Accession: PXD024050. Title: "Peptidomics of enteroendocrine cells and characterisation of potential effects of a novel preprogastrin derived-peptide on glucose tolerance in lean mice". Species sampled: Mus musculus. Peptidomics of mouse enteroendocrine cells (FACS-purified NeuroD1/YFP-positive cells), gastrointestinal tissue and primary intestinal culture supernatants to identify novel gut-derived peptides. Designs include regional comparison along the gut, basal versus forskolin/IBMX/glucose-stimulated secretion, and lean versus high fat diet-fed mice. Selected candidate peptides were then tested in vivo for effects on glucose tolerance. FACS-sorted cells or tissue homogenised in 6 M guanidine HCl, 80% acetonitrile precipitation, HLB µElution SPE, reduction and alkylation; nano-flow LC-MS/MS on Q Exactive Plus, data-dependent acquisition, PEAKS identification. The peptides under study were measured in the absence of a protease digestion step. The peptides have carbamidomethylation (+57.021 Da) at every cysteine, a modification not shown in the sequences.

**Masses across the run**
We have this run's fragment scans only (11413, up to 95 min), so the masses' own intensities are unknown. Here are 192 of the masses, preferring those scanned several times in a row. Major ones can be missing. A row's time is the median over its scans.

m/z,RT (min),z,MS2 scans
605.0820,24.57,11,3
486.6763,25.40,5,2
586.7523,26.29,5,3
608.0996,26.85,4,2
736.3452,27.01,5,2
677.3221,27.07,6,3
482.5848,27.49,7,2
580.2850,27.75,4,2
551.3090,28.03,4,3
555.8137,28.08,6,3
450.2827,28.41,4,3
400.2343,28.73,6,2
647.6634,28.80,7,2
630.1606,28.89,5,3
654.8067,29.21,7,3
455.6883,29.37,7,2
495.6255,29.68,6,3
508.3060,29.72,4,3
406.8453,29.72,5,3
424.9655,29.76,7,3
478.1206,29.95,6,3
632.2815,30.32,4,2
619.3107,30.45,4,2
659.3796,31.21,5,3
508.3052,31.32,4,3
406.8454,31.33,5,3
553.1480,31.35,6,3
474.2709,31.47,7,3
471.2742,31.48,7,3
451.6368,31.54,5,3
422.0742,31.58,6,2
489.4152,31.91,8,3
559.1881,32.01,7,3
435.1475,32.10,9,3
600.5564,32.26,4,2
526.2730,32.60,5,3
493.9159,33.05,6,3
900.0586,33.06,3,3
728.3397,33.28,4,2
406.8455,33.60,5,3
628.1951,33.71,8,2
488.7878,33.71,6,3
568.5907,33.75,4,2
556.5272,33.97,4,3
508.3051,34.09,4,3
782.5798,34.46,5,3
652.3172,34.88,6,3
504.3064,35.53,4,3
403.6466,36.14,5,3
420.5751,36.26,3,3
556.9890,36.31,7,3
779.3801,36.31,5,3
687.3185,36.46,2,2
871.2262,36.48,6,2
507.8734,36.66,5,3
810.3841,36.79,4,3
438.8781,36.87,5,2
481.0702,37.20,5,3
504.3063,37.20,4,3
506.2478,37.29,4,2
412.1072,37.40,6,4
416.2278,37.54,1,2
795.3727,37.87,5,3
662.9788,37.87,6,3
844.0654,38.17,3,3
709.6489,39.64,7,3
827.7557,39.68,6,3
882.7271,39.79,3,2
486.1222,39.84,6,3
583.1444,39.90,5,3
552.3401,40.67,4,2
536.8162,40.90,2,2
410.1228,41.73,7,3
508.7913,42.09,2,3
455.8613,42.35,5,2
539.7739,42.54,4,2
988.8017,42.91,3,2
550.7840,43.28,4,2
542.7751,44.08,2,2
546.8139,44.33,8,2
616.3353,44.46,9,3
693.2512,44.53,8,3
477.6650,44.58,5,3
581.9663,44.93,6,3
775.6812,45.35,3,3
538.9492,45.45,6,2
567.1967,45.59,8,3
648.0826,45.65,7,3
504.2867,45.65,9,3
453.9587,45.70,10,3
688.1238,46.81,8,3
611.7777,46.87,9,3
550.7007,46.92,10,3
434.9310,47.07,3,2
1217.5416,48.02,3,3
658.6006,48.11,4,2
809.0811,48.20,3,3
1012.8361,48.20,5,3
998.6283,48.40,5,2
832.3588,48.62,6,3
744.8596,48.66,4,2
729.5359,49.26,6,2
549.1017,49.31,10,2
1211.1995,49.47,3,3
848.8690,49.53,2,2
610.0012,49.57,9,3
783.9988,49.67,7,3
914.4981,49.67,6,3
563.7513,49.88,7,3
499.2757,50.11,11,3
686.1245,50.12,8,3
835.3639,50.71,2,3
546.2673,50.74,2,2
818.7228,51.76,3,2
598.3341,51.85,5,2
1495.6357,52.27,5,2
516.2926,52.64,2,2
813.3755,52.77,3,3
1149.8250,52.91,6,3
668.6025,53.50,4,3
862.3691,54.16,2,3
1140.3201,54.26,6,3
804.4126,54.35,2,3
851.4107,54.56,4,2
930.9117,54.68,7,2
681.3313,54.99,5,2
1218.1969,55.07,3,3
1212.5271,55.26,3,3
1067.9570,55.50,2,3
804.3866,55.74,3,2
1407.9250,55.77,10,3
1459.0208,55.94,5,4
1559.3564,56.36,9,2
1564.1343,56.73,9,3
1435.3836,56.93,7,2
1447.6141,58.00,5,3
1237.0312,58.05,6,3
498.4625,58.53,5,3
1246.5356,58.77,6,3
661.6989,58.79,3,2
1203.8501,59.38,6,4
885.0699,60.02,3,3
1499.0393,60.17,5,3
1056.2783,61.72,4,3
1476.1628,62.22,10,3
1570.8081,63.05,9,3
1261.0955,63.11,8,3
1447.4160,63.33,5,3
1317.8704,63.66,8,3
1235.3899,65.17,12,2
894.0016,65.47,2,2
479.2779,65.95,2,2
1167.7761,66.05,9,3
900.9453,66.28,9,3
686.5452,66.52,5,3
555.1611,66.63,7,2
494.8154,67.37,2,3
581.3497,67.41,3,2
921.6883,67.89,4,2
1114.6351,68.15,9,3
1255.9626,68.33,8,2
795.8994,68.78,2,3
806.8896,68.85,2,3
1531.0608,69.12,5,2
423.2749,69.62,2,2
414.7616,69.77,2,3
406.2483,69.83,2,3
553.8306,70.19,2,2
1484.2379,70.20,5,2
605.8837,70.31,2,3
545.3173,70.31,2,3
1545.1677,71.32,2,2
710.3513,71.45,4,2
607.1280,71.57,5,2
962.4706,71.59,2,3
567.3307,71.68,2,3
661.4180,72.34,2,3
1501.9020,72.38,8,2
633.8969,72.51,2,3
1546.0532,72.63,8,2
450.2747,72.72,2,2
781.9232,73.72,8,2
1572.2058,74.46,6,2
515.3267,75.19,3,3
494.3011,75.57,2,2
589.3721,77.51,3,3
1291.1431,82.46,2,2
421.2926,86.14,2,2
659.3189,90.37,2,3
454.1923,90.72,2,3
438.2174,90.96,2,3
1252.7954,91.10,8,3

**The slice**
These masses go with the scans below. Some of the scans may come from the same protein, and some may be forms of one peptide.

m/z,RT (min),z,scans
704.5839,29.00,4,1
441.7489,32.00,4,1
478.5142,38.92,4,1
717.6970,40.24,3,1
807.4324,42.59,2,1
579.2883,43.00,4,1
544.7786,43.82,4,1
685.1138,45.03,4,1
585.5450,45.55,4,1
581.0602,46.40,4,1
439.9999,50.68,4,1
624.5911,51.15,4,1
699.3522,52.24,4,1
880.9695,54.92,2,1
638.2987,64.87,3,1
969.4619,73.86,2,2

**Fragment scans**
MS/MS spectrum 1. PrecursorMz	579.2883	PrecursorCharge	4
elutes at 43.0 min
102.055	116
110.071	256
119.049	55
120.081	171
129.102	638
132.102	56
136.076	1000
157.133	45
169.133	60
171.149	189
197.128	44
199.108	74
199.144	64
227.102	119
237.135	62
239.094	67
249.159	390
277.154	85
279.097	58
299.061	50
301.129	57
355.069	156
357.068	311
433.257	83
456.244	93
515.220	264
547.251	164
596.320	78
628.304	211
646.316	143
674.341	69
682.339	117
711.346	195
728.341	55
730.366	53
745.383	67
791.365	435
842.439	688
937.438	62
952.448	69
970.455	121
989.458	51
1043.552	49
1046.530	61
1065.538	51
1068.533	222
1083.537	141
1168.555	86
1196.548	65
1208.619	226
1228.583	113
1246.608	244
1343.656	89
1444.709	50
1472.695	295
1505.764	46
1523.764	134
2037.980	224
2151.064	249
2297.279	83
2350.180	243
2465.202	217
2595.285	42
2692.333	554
Ranked matches:
#1 YLERGGDPTKEPEPVVHYDI [0.99]
Source protein: NADH dehydrogenase [ubiquinone] 1 beta subcomplex subunit 8, mitochondrial (Ndufb8, Q9D6J5)
Ions assigned: 132.102: y1, 547.251: y4, 646.316: y5, 745.383: y6, 842.439: y7, 1068.533: y9, 1523.764: y13, 2037.980: y18, 2151.064: y19, 277.154: b2, 791.365: b7, 989.458: b9, 1246.608: b11, 1343.656: b12, 1472.695: b13, 728.341: b19+++, 628.304: y5-H2O, 1505.764: y13-H2O, 1228.583: b11-H2O, 249.159: a2, 1444.709: a13, 169.133: internal PV-CO, 171.149: internal VV-CO, 197.128: internal PV, 199.108: internal PT, 199.144: internal VV, 227.102: internal EP, 237.135: internal VH, 279.097: internal YD, 301.129: internal HY, 433.257: internal PVVH, 456.244: internal PTKE, 515.220: internal VHYD, 596.320: internal PVVHY, 682.339: internal PTKEPE, 711.346: internal PVVHYD, 102.055: immonium E, 110.071: immonium H, 136.076: immonium Y

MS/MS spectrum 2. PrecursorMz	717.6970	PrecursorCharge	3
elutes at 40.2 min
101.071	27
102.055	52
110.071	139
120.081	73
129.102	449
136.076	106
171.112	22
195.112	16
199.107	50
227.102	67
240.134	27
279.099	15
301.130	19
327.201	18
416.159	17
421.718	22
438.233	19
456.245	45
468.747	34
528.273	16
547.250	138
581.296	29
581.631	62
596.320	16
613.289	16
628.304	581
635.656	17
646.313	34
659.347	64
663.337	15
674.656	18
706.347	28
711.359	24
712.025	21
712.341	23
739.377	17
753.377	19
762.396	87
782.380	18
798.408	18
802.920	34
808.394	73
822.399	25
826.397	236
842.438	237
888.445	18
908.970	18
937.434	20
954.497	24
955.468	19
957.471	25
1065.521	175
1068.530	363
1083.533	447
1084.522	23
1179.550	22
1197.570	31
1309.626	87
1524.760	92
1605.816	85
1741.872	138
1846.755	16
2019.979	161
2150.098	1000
Against scan 1, the neutral mass is about 163.05 Da lighter. The peaks in common include that scan's y4, y5, y7 and y9. Shifted by that mass: that scan's b7 to 628.304 (b6 here), b9 to 826.397 (b8 here), b11 to 1083.533 (b10 here), b13 to 1309.626 (b12 here).
Ranked matches:
#1 LERGGDPTKEPEPVVHYDI [0.99]
Source protein: NADH dehydrogenase [ubiquinone] 1 beta subcomplex subunit 8, mitochondrial (Ndufb8, Q9D6J5)
Ions assigned: 547.250: y4, 646.313: y5, 842.438: y7, 421.718: y7++, 1068.530: y9, 1197.570: y10, 663.337: y11++, 762.396: y13++, 456.245: b4, 628.304: b6, 826.397: b8, 954.497: b9, 1083.533: b10, 1309.626: b12, 753.377: b14++, 802.920: b15++, 1741.872: b16, 2019.979: b18, 1179.550: y10-H2O, 808.394: b8-H2O, 468.747: b9-H2O++, 1065.521: b10-H2O, 798.408: a8, 712.025: precursor-NH3+++, 171.112: internal PT-CO, 199.107: internal PT, 227.102: internal EP, 279.099: internal YD, 301.130: internal HY, 327.201: internal PTK, 596.320: internal PVVHY, 659.347: internal PEPVVH, 102.055: immonium E, 110.071: immonium H, 136.076: immonium Y

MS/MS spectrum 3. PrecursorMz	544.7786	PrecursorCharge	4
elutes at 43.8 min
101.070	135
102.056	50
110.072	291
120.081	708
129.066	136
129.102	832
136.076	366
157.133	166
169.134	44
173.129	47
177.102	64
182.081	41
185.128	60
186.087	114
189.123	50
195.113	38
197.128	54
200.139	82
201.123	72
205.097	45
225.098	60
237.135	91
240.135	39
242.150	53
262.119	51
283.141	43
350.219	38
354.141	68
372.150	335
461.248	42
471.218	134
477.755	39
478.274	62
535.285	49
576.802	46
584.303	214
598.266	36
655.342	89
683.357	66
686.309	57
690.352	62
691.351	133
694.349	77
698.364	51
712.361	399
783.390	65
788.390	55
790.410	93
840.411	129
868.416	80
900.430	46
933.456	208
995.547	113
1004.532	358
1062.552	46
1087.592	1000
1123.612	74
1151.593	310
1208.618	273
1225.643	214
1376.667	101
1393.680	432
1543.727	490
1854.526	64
Ranked matches:
#1 AKNFGPKGFGFGQGAGALVHSE [0.98]
Source protein: Cysteine and glycine-rich protein 1 (Csrp1, P97315)
Ions assigned: 372.150: y3, 471.218: y4, 584.303: y5, 655.342: y6, 712.361: y7, 783.390: y8, 840.411: y9, 1376.667: y14, 200.139: b2, 461.248: b4, 1004.532: b10, 1151.593: b11, 1208.618: b12, 1393.680: b14, 354.141: y3-H2O, 694.349: y7-H2O, 788.390: b17-NH3++, 129.066: internal GA, 157.133: internal AL-CO, 177.102: internal FG-CO, 185.128: internal AL, 186.087: internal GQ, 205.097: internal FG, 225.098: internal HS, 237.135: internal VH, 242.150: internal GAL, 262.119: internal NF, 350.219: internal LVH, 101.070: immonium Q, 102.056: immonium E, 110.072: immonium H, 120.081: immonium F

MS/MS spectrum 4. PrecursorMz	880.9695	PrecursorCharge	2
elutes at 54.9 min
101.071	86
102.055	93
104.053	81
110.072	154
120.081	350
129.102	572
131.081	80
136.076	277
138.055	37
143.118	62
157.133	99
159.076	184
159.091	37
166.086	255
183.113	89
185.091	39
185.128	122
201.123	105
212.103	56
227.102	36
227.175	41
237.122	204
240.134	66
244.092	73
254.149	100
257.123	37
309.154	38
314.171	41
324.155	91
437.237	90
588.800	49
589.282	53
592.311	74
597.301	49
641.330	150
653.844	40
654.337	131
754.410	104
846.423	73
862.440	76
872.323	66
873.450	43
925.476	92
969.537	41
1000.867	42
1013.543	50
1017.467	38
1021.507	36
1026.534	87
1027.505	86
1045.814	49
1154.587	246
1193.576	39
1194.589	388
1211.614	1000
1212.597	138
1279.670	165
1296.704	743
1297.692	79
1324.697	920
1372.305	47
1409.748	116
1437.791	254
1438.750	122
Ranked matches:
#1 LAENGRLGNTQGIISAF [0.99]
Source protein: ATP synthase peripheral stalk subunit OSCP, mitochondrial (Atp5po, Q9DB20)
Ions assigned: 166.086: y1, 237.122: y2, 324.155: y3, 437.237: y4, 185.128: b2, 314.171: b3, 641.330: b6, 754.410: b7, 925.476: b9, 1026.534: b10, 1154.587: b11, 1211.614: b12, 1324.697: b13, 1437.791: b14, 1194.589: b12-NH3, 597.301: b12-H2O++, 653.844: b13-H2O++, 654.337: b13-NH3++, 157.133: a2, 1296.704: a13, 131.081: internal SA-CO, 159.076: internal SA, 183.113: internal IS-H2O, 201.123: internal IS, 227.175: internal II, 244.092: internal EN, 101.071: immonium Q, 102.055: immonium E, 120.081: immonium F

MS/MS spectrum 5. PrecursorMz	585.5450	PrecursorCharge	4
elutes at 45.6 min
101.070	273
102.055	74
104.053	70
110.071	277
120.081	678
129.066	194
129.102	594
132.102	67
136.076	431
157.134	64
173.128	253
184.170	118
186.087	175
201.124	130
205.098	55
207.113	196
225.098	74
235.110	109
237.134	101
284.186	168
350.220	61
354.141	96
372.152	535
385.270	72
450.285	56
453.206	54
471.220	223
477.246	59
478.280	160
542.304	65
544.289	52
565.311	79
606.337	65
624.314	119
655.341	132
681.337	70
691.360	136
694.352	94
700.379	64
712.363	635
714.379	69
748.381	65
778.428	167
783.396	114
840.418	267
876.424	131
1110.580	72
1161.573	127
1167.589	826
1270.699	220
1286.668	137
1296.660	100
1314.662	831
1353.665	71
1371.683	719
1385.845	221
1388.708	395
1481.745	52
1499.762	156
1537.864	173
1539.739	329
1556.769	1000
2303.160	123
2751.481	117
Compared with scan 3, this peptide measures about 163.07 Da heavier. Recurring here: that scan's y3, y4, y6, y7, y8 and y9. Moved by the same mass: scan 3's b4 to 624.314 (b5 here), b10 to 1167.589 (b11 here), b11 to 1314.662 (b12 here), b12 to 1371.683 (b13 here), b14 to 1556.769 (b15 here).
Ranked matches:
#1 YAKNFGPKGFGFGQGAGALVHSE [0.99]
Source protein: Cysteine and glycine-rich protein 1 (Csrp1, P97315)
Ions assigned: 372.152: y3, 471.220: y4, 655.341: y6, 712.363: y7, 783.396: y8, 840.418: y9, 235.110: b2, 477.246: b4, 624.314: b5, 681.337: b6, 1110.580: b10, 1167.589: b11, 1314.662: b12, 1371.683: b13, 1499.762: b14, 1556.769: b15, 354.141: y3-H2O, 453.206: y4-H2O, 694.352: y7-H2O, 1296.660: b12-H2O, 1353.665: b13-H2O, 1481.745: b14-H2O, 1539.739: b15-NH3, 207.113: a2, 1286.668: a12, 129.066: internal GA, 186.087: internal GQ, 205.098: internal FG, 225.098: internal HS, 237.134: internal VH, 350.220: internal LVH, 101.070: immonium Q, 102.055: immonium E, 110.071: immonium H, 120.081: immonium F, 136.076: immonium Y

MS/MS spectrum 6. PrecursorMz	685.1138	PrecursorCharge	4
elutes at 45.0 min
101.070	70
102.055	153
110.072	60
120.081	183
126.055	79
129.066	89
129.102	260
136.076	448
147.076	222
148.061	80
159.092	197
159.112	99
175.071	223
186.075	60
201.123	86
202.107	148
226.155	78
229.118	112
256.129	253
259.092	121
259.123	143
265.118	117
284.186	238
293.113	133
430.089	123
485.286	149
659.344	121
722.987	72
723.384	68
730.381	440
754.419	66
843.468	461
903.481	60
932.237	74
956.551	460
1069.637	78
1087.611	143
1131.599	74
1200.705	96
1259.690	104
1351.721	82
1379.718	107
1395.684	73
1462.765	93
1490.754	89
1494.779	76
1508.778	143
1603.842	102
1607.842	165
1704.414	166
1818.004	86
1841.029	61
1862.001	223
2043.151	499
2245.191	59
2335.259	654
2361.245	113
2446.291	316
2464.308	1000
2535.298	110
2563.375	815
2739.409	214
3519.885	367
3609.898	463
Ranked matches:
#1 SSVEYEPKEKTFDKILIANRGEIA [0.90]
Source protein: Propionyl-CoA carboxylase alpha chain, mitochondrial (Pcca, Q91ZA3)
Ions assigned: 659.344: y6, 730.381: y7, 843.468: y8, 956.551: y9, 1069.637: y10, 1818.004: y16, 2043.151: y18, 2335.259: y20, 2464.308: y21, 2563.375: y22, 175.071: b2, 2535.298: b22, 2446.291: y21-H2O, 256.129: b3-H2O, 147.076: a2, 201.123: internal VE-CO, 226.155: internal PK, 229.118: internal VE, 265.118: internal EY-CO, 293.113: internal EY, 102.055: immonium E, 120.081: immonium F, 136.076: immonium Y

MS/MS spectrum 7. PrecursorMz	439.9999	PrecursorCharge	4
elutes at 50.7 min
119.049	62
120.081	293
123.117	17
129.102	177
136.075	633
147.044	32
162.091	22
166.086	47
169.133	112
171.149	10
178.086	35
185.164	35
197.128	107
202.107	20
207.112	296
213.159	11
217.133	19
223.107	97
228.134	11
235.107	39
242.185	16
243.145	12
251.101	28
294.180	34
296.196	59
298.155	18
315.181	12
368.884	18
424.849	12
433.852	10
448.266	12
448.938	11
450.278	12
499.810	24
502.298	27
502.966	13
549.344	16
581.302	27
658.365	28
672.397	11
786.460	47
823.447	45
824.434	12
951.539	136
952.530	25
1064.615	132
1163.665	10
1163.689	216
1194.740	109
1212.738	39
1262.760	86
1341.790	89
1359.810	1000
Ranked matches:
#1 YSFPVVIKNKTWKF [0.99]
Source protein: Malate dehydrogenase, cytoplasmic (Mdh1, P14152)
Ions assigned: 166.086: y1, 294.180: y2, 581.302: y4, 823.447: y6, 951.539: y7, 1064.615: y8, 1163.689: y9, 1262.760: y10, 1359.810: y11, 502.966: y12+++, 251.101: b2, 1341.790: y11-H2O, 223.107: a2, 169.133: internal PV-CO, 185.164: internal VI-CO, 197.128: internal PV, 207.112: internal SF-CO, 213.159: internal VI, 235.107: internal SF, 242.185: internal IK, 243.145: internal KN, 296.196: internal PVV, 315.181: internal WK, 120.081: immonium F, 136.075: immonium Y

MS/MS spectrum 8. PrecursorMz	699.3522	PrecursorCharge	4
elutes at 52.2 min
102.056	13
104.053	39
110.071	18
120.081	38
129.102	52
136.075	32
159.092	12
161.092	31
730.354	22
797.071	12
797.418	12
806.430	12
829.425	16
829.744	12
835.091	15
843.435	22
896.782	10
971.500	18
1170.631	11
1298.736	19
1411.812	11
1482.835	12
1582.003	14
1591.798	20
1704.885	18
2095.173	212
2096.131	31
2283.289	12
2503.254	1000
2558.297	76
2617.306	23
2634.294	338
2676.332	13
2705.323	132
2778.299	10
Ranked matches:
#1 [Acetyl]-MERASLIQKAKLAEQAERYEDMAA [0.90]
Source protein: 14-3-3 protein sigma (Sfn, O70456)
Ions assigned: 161.092: y2, 730.354: b6, 843.435: b7, 971.500: b8, 1170.631: b10, 1298.736: b11, 1411.812: b12, 1482.835: b13, 2096.131: b18, 2503.254: b21, 835.091: b21+++, 2634.294: b22, 2705.323: b23, 2617.306: b22-NH3, 102.056: immonium E, 104.053: immonium M, 136.075: immonium Y

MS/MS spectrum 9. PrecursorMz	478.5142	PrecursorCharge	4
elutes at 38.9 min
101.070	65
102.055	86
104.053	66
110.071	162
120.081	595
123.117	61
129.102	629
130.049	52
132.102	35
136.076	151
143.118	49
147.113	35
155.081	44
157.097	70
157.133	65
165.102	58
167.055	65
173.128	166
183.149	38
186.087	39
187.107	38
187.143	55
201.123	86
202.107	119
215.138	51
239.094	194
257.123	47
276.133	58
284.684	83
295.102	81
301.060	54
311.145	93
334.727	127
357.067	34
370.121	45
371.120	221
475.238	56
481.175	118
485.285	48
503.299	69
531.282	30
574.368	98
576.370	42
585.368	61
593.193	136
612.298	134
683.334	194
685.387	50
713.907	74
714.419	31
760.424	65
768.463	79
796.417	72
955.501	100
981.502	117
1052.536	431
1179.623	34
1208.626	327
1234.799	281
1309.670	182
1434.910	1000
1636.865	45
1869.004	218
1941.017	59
Ranked matches:
#1 FQKVVTGVANALAHRYH [0.99]
Source protein: Hemoglobin fetal subunit beta (P02081, Bos taurus) (or a close relative), a common contaminant
Ions assigned: 475.238: y3, 612.298: y4, 683.334: y5, 796.417: y6, 981.502: y8, 1052.536: y9, 1208.626: y11, 1309.670: y12, 276.133: b2, 503.299: b4, 760.424: b7, 485.285: b4-H2O, 257.123: internal ANA, 101.070: immonium Q, 110.071: immonium H, 120.081: immonium F, 136.076: immonium Y

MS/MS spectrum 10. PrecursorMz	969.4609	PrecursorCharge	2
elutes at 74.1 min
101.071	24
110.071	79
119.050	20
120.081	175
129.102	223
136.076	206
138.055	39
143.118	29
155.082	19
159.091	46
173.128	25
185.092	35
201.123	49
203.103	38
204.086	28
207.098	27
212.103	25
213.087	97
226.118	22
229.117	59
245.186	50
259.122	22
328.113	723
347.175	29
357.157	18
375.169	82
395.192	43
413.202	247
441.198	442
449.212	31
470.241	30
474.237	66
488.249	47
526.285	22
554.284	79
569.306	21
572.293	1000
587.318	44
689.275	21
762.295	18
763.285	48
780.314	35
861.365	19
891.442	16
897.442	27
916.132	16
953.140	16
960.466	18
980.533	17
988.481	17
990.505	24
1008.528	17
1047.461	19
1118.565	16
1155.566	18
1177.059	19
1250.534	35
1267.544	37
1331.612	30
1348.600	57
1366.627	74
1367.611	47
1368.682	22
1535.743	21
Ranked matches:
#1 VSMGVISDGNSYGVPDDLL [0.90]
Source protein: Malate dehydrogenase, cytoplasmic (Mdh1, P14152)
Ions assigned: 245.186: y2, 572.293: y5, 891.442: y8, 375.169: b4, 474.237: b5, 587.318: b6, 1047.461: b11, 1267.544: b13, 1366.627: b14, 554.284: y5-H2O, 357.157: b4-H2O, 569.306: b6-H2O, 1250.534: b13-NH3, 1348.600: b14-H2O, 347.175: a4, 960.466: precursor-H2O++, 328.113: internal PDD, 441.198: internal PDDL, 136.076: immonium Y

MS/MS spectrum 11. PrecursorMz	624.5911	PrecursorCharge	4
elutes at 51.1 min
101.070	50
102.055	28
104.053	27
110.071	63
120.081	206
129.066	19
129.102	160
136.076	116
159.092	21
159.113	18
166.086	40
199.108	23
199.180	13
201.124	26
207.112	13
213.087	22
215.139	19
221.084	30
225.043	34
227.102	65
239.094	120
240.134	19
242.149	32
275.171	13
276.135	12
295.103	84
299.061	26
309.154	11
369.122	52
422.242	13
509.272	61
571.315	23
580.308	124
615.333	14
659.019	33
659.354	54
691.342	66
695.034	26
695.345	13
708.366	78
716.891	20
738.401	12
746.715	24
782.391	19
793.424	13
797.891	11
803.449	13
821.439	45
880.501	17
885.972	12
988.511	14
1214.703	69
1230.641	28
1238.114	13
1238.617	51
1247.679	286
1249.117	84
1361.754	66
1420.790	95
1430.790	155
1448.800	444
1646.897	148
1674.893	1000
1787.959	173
Ranked matches:
#1 VVVLARRFGSEFSPELQASFQK [0.90]
Source protein: Hemoglobin fetal subunit beta (P02081, Bos taurus) (or a close relative), a common contaminant
Ions assigned: 275.171: y2, 422.242: y3, 509.272: y4, 580.308: y5, 708.366: y6, 821.439: y7, 1214.703: b11, 1361.754: b12, 1448.800: b13, 1674.893: b15, 1787.959: b16, 129.102: y1-H2O, 691.342: y6-NH3, 803.449: y7-H2O, 1430.790: b13-H2O, 885.972: b16-NH3++, 1646.897: a15, 199.108: internal PE-CO, 227.102: internal PE, 242.149: internal LQ, 276.135: internal FQ, 101.070: immonium Q, 102.055: immonium E, 120.081: immonium F

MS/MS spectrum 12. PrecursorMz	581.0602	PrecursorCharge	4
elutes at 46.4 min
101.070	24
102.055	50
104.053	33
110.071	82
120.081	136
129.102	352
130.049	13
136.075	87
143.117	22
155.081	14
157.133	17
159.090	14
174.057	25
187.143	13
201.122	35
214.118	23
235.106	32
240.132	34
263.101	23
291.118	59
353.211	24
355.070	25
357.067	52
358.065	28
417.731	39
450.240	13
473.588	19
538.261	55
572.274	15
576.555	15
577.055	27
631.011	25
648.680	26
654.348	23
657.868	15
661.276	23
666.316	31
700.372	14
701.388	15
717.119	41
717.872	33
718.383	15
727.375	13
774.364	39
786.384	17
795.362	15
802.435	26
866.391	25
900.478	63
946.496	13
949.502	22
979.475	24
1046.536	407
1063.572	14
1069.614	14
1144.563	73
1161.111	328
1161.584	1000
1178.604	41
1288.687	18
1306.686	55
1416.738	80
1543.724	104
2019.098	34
Ranked matches:
#1 [Acetyl]-MEKTELIQKAKLAEQAERY [0.99]
Source protein: 14-3-3 protein theta (Ywhaq, P68254)
Ions assigned: 538.261: y4, 666.316: y5, 795.362: y6, 866.391: y7, 979.475: y8, 1178.604: y10, 1306.686: y11, 717.872: y12++, 631.011: y16+++, 2019.098: y17, 174.057: b1, 661.276: b5, 774.364: b6, 1161.584: y10-NH3, 1288.687: y11-H2O, 1416.738: y12-H2O, 576.555: precursor-H2O++++, 101.070: immonium Q, 102.055: immonium E, 104.053: immonium M, 136.075: immonium Y

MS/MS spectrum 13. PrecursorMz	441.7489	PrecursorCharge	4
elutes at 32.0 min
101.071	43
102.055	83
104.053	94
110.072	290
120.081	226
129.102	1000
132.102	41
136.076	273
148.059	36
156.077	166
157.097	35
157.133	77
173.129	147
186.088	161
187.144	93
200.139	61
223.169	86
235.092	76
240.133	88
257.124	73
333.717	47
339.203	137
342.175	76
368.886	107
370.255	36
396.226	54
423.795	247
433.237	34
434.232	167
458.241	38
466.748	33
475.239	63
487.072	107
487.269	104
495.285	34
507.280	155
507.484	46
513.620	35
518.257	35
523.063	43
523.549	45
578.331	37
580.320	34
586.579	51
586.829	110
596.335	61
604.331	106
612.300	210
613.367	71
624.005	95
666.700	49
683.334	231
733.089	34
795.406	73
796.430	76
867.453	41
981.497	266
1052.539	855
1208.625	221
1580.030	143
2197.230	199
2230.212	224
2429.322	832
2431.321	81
Relative to scan 9, this peptide measures about 147.06 Da lighter. The peaks in common include that scan's y3, y4, y5, y6, y8, y9 and y11. Moved by the same mass: that scan's b7 to 613.367 (b6 here).
Ranked matches:
#1 QKVVTGVANALAHRYH [0.99]
Source protein: Hemoglobin fetal subunit beta (P02081, Bos taurus) (or a close relative), a common contaminant
Ions assigned: 156.077: y1, 475.239: y3, 612.300: y4, 683.334: y5, 342.175: y5++, 796.430: y6, 867.453: y7, 434.232: y7++, 981.497: y8, 1052.539: y9, 1208.625: y11, 613.367: b6, 518.257: y9-NH3++, 240.133: b2-NH3, 120.081: b2-H2O++, 339.203: b3-NH3, 596.335: b6-NH3, 101.071: a1, 129.102: internal GV-CO, 157.097: internal GV, 186.088: internal AN, 257.124: internal ANA, 110.072: immonium H, 136.076: immonium Y

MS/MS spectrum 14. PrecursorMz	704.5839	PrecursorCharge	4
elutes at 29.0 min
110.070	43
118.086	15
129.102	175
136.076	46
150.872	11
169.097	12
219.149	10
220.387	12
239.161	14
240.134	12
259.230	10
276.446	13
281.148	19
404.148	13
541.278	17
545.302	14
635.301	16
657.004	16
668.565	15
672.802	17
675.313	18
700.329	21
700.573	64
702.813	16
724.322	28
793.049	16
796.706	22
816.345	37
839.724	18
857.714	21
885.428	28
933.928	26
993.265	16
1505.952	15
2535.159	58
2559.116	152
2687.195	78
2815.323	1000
Ranked matches:
#1 KKIYDGGARTEDDEQSHPTKYDYV [0.60]
Source protein: Claudin-18 (Cldn18, P56857), if the peptide is right
Ions assigned: 118.086: y1, 281.148: y2, 885.428: y7, 2559.116: y22, 2687.195: y23, 129.102: b2++, 2535.159: b22, 675.313: y11-NH3++, 700.329: precursor-NH3++++, 110.070: immonium H, 136.076: immonium Y, 700.573: precursor-NH3++++ isotope

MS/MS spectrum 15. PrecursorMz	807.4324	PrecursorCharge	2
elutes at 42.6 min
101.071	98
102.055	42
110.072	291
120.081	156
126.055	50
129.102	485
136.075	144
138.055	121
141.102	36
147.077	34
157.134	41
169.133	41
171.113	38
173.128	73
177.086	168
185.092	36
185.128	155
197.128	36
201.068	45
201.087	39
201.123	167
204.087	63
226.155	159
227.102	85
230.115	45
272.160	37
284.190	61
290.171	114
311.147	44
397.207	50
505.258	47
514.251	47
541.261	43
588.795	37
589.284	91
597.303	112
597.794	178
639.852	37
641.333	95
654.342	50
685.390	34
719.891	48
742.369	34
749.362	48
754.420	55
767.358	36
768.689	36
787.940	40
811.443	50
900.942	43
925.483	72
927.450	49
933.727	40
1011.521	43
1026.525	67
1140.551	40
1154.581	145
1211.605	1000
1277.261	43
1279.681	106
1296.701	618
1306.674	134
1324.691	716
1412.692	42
Relative to scan 4, the neutral mass is about 147.07 Da lighter. The peaks in common include that scan's b2, b6, b7, b9, b10, b11, b12 and b13. Moved by the same mass: scan 4's y3 to 177.086 (y2 here), y4 to 290.171 (y3 here).
Ranked matches:
#1 LAENGRLGNTQGIISA [0.99]
Source protein: ATP synthase peripheral stalk subunit OSCP, mitochondrial (Atp5po, Q9DB20)
Ions assigned: 177.086: y2, 290.171: y3, 185.128: b2, 641.333: b6, 754.420: b7, 811.443: b8, 925.483: b9, 1026.525: b10, 1154.581: b11, 1211.605: b12, 1324.691: b13, 272.160: y3-H2O, 1412.692: y14-NH3, 742.369: y15-NH3++, 505.258: b10-NH3++, 597.303: b12-H2O++, 597.794: b12-NH3++, 1306.674: b13-H2O, 654.342: b13-NH3++, 157.134: a2, 1296.701: a13, 171.113: internal LG, 173.128: internal IS-CO, 201.087: internal AE, 201.123: internal IS, 230.115: internal TQ, 101.071: immonium Q, 102.055: immonium E

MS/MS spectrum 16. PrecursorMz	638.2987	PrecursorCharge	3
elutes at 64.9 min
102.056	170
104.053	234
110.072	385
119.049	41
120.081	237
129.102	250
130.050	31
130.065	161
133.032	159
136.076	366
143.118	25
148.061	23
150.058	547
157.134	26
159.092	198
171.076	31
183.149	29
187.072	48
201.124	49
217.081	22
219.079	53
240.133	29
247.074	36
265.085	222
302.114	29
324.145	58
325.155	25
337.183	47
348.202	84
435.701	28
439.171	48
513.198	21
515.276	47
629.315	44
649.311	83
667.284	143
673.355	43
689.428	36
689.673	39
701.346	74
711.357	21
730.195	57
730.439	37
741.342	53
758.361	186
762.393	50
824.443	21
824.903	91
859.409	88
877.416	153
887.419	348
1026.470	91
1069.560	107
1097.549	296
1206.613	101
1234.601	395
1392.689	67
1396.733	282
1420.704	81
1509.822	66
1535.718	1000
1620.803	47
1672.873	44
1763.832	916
Ranked matches:
#1 LRMNWGEPIHWDLDM [0.99]
Source protein: NADH dehydrogenase [ubiquinone] 1 beta subcomplex subunit 8, mitochondrial (Ndufb8, Q9D6J5)
Ions assigned: 150.058: y1, 265.085: y2, 1026.470: y8, 515.276: b4, 887.419: b7, 1097.549: b9, 1420.704: b11, 1535.718: b12, 824.903: b13++, 1763.832: b14, 247.074: y2-H2O, 741.342: b6-NH3, 435.701: b7-NH3++, 1069.560: a9, 1392.689: a11, 187.072: internal GE, 302.114: internal WD, 324.145: internal HW, 348.202: internal PIH, 439.171: internal HWD, 649.311: internal PIHWD, 762.393: internal PIHWDL, 102.056: immonium E, 104.053: immonium M, 110.072: immonium H, 159.092: immonium W

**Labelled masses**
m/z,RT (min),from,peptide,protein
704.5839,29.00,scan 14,KKIYDGGARTEDDEQSHPTKYDYV (uncertain),"Cldn18, if the peptide is right"
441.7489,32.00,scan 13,QKVVTGVANALAHRYH,"Hemoglobin fetal subunit beta (P02081) of Bos taurus (or a close relative), a contaminant"
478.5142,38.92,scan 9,FQKVVTGVANALAHRYH,"Hemoglobin fetal subunit beta (P02081) of Bos taurus (or a close relative), a contaminant"
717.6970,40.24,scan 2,LERGGDPTKEPEPVVHYDI,Ndufb8
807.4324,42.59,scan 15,LAENGRLGNTQGIISA,Atp5po
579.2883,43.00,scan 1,YLERGGDPTKEPEPVVHYDI,Ndufb8
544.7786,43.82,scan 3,AKNFGPKGFGFGQGAGALVHSE,Csrp1
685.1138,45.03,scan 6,SSVEYEPKEKTFDKILIANRGEIA,Pcca
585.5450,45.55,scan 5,YAKNFGPKGFGFGQGAGALVHSE,Csrp1
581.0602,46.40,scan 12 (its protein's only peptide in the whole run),[Acetyl]-MEKTELIQKAKLAEQAERY,Ywhaq (rests on one peptide)
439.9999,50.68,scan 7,YSFPVVIKNKTWKF,Mdh1
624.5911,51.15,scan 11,VVVLARRFGSEFSPELQASFQK,"Hemoglobin fetal subunit beta (P02081) of Bos taurus (or a close relative), a contaminant"
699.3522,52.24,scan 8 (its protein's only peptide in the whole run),[Acetyl]-MERASLIQKAKLAEQAERYEDMAA,Sfn (rests on one peptide)
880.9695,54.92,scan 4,LAENGRLGNTQGIISAF,Atp5po
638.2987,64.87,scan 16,LRMNWGEPIHWDLDM,Ndufb8
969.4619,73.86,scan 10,VSMGVISDGNSYGVPDDLL,Mdh1

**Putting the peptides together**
- Scans 1, 2 and 16: 3 peptides of NADH dehydrogenase [ubiquinone] 1 beta subcomplex subunit 8, mitochondrial (Ndufb8, Q9D6J5). These scans cover residues 97-111 and 167-186 of its 186 residues.
- Scans 3 and 5: 2 peptides of Cysteine and glycine-rich protein 1 (Csrp1, P97315). These scans cover residues 171-193 of its 193 residues.
- Scans 4 and 15: 2 peptides of ATP synthase peripheral stalk subunit OSCP, mitochondrial (Atp5po, Q9DB20). These scans cover residues 112-128 of its 213 residues.
- Scans 7 and 10: 2 peptides of Malate dehydrogenase, cytoplasmic (Mdh1, P14152). These scans cover residues 267-299 of its 334 residues.
- Scans 9, 11 and 13: 3 peptides of Hemoglobin fetal subunit beta (P02081, Bos taurus), a common contaminant. These scans cover residues 110-145 of its 145 residues.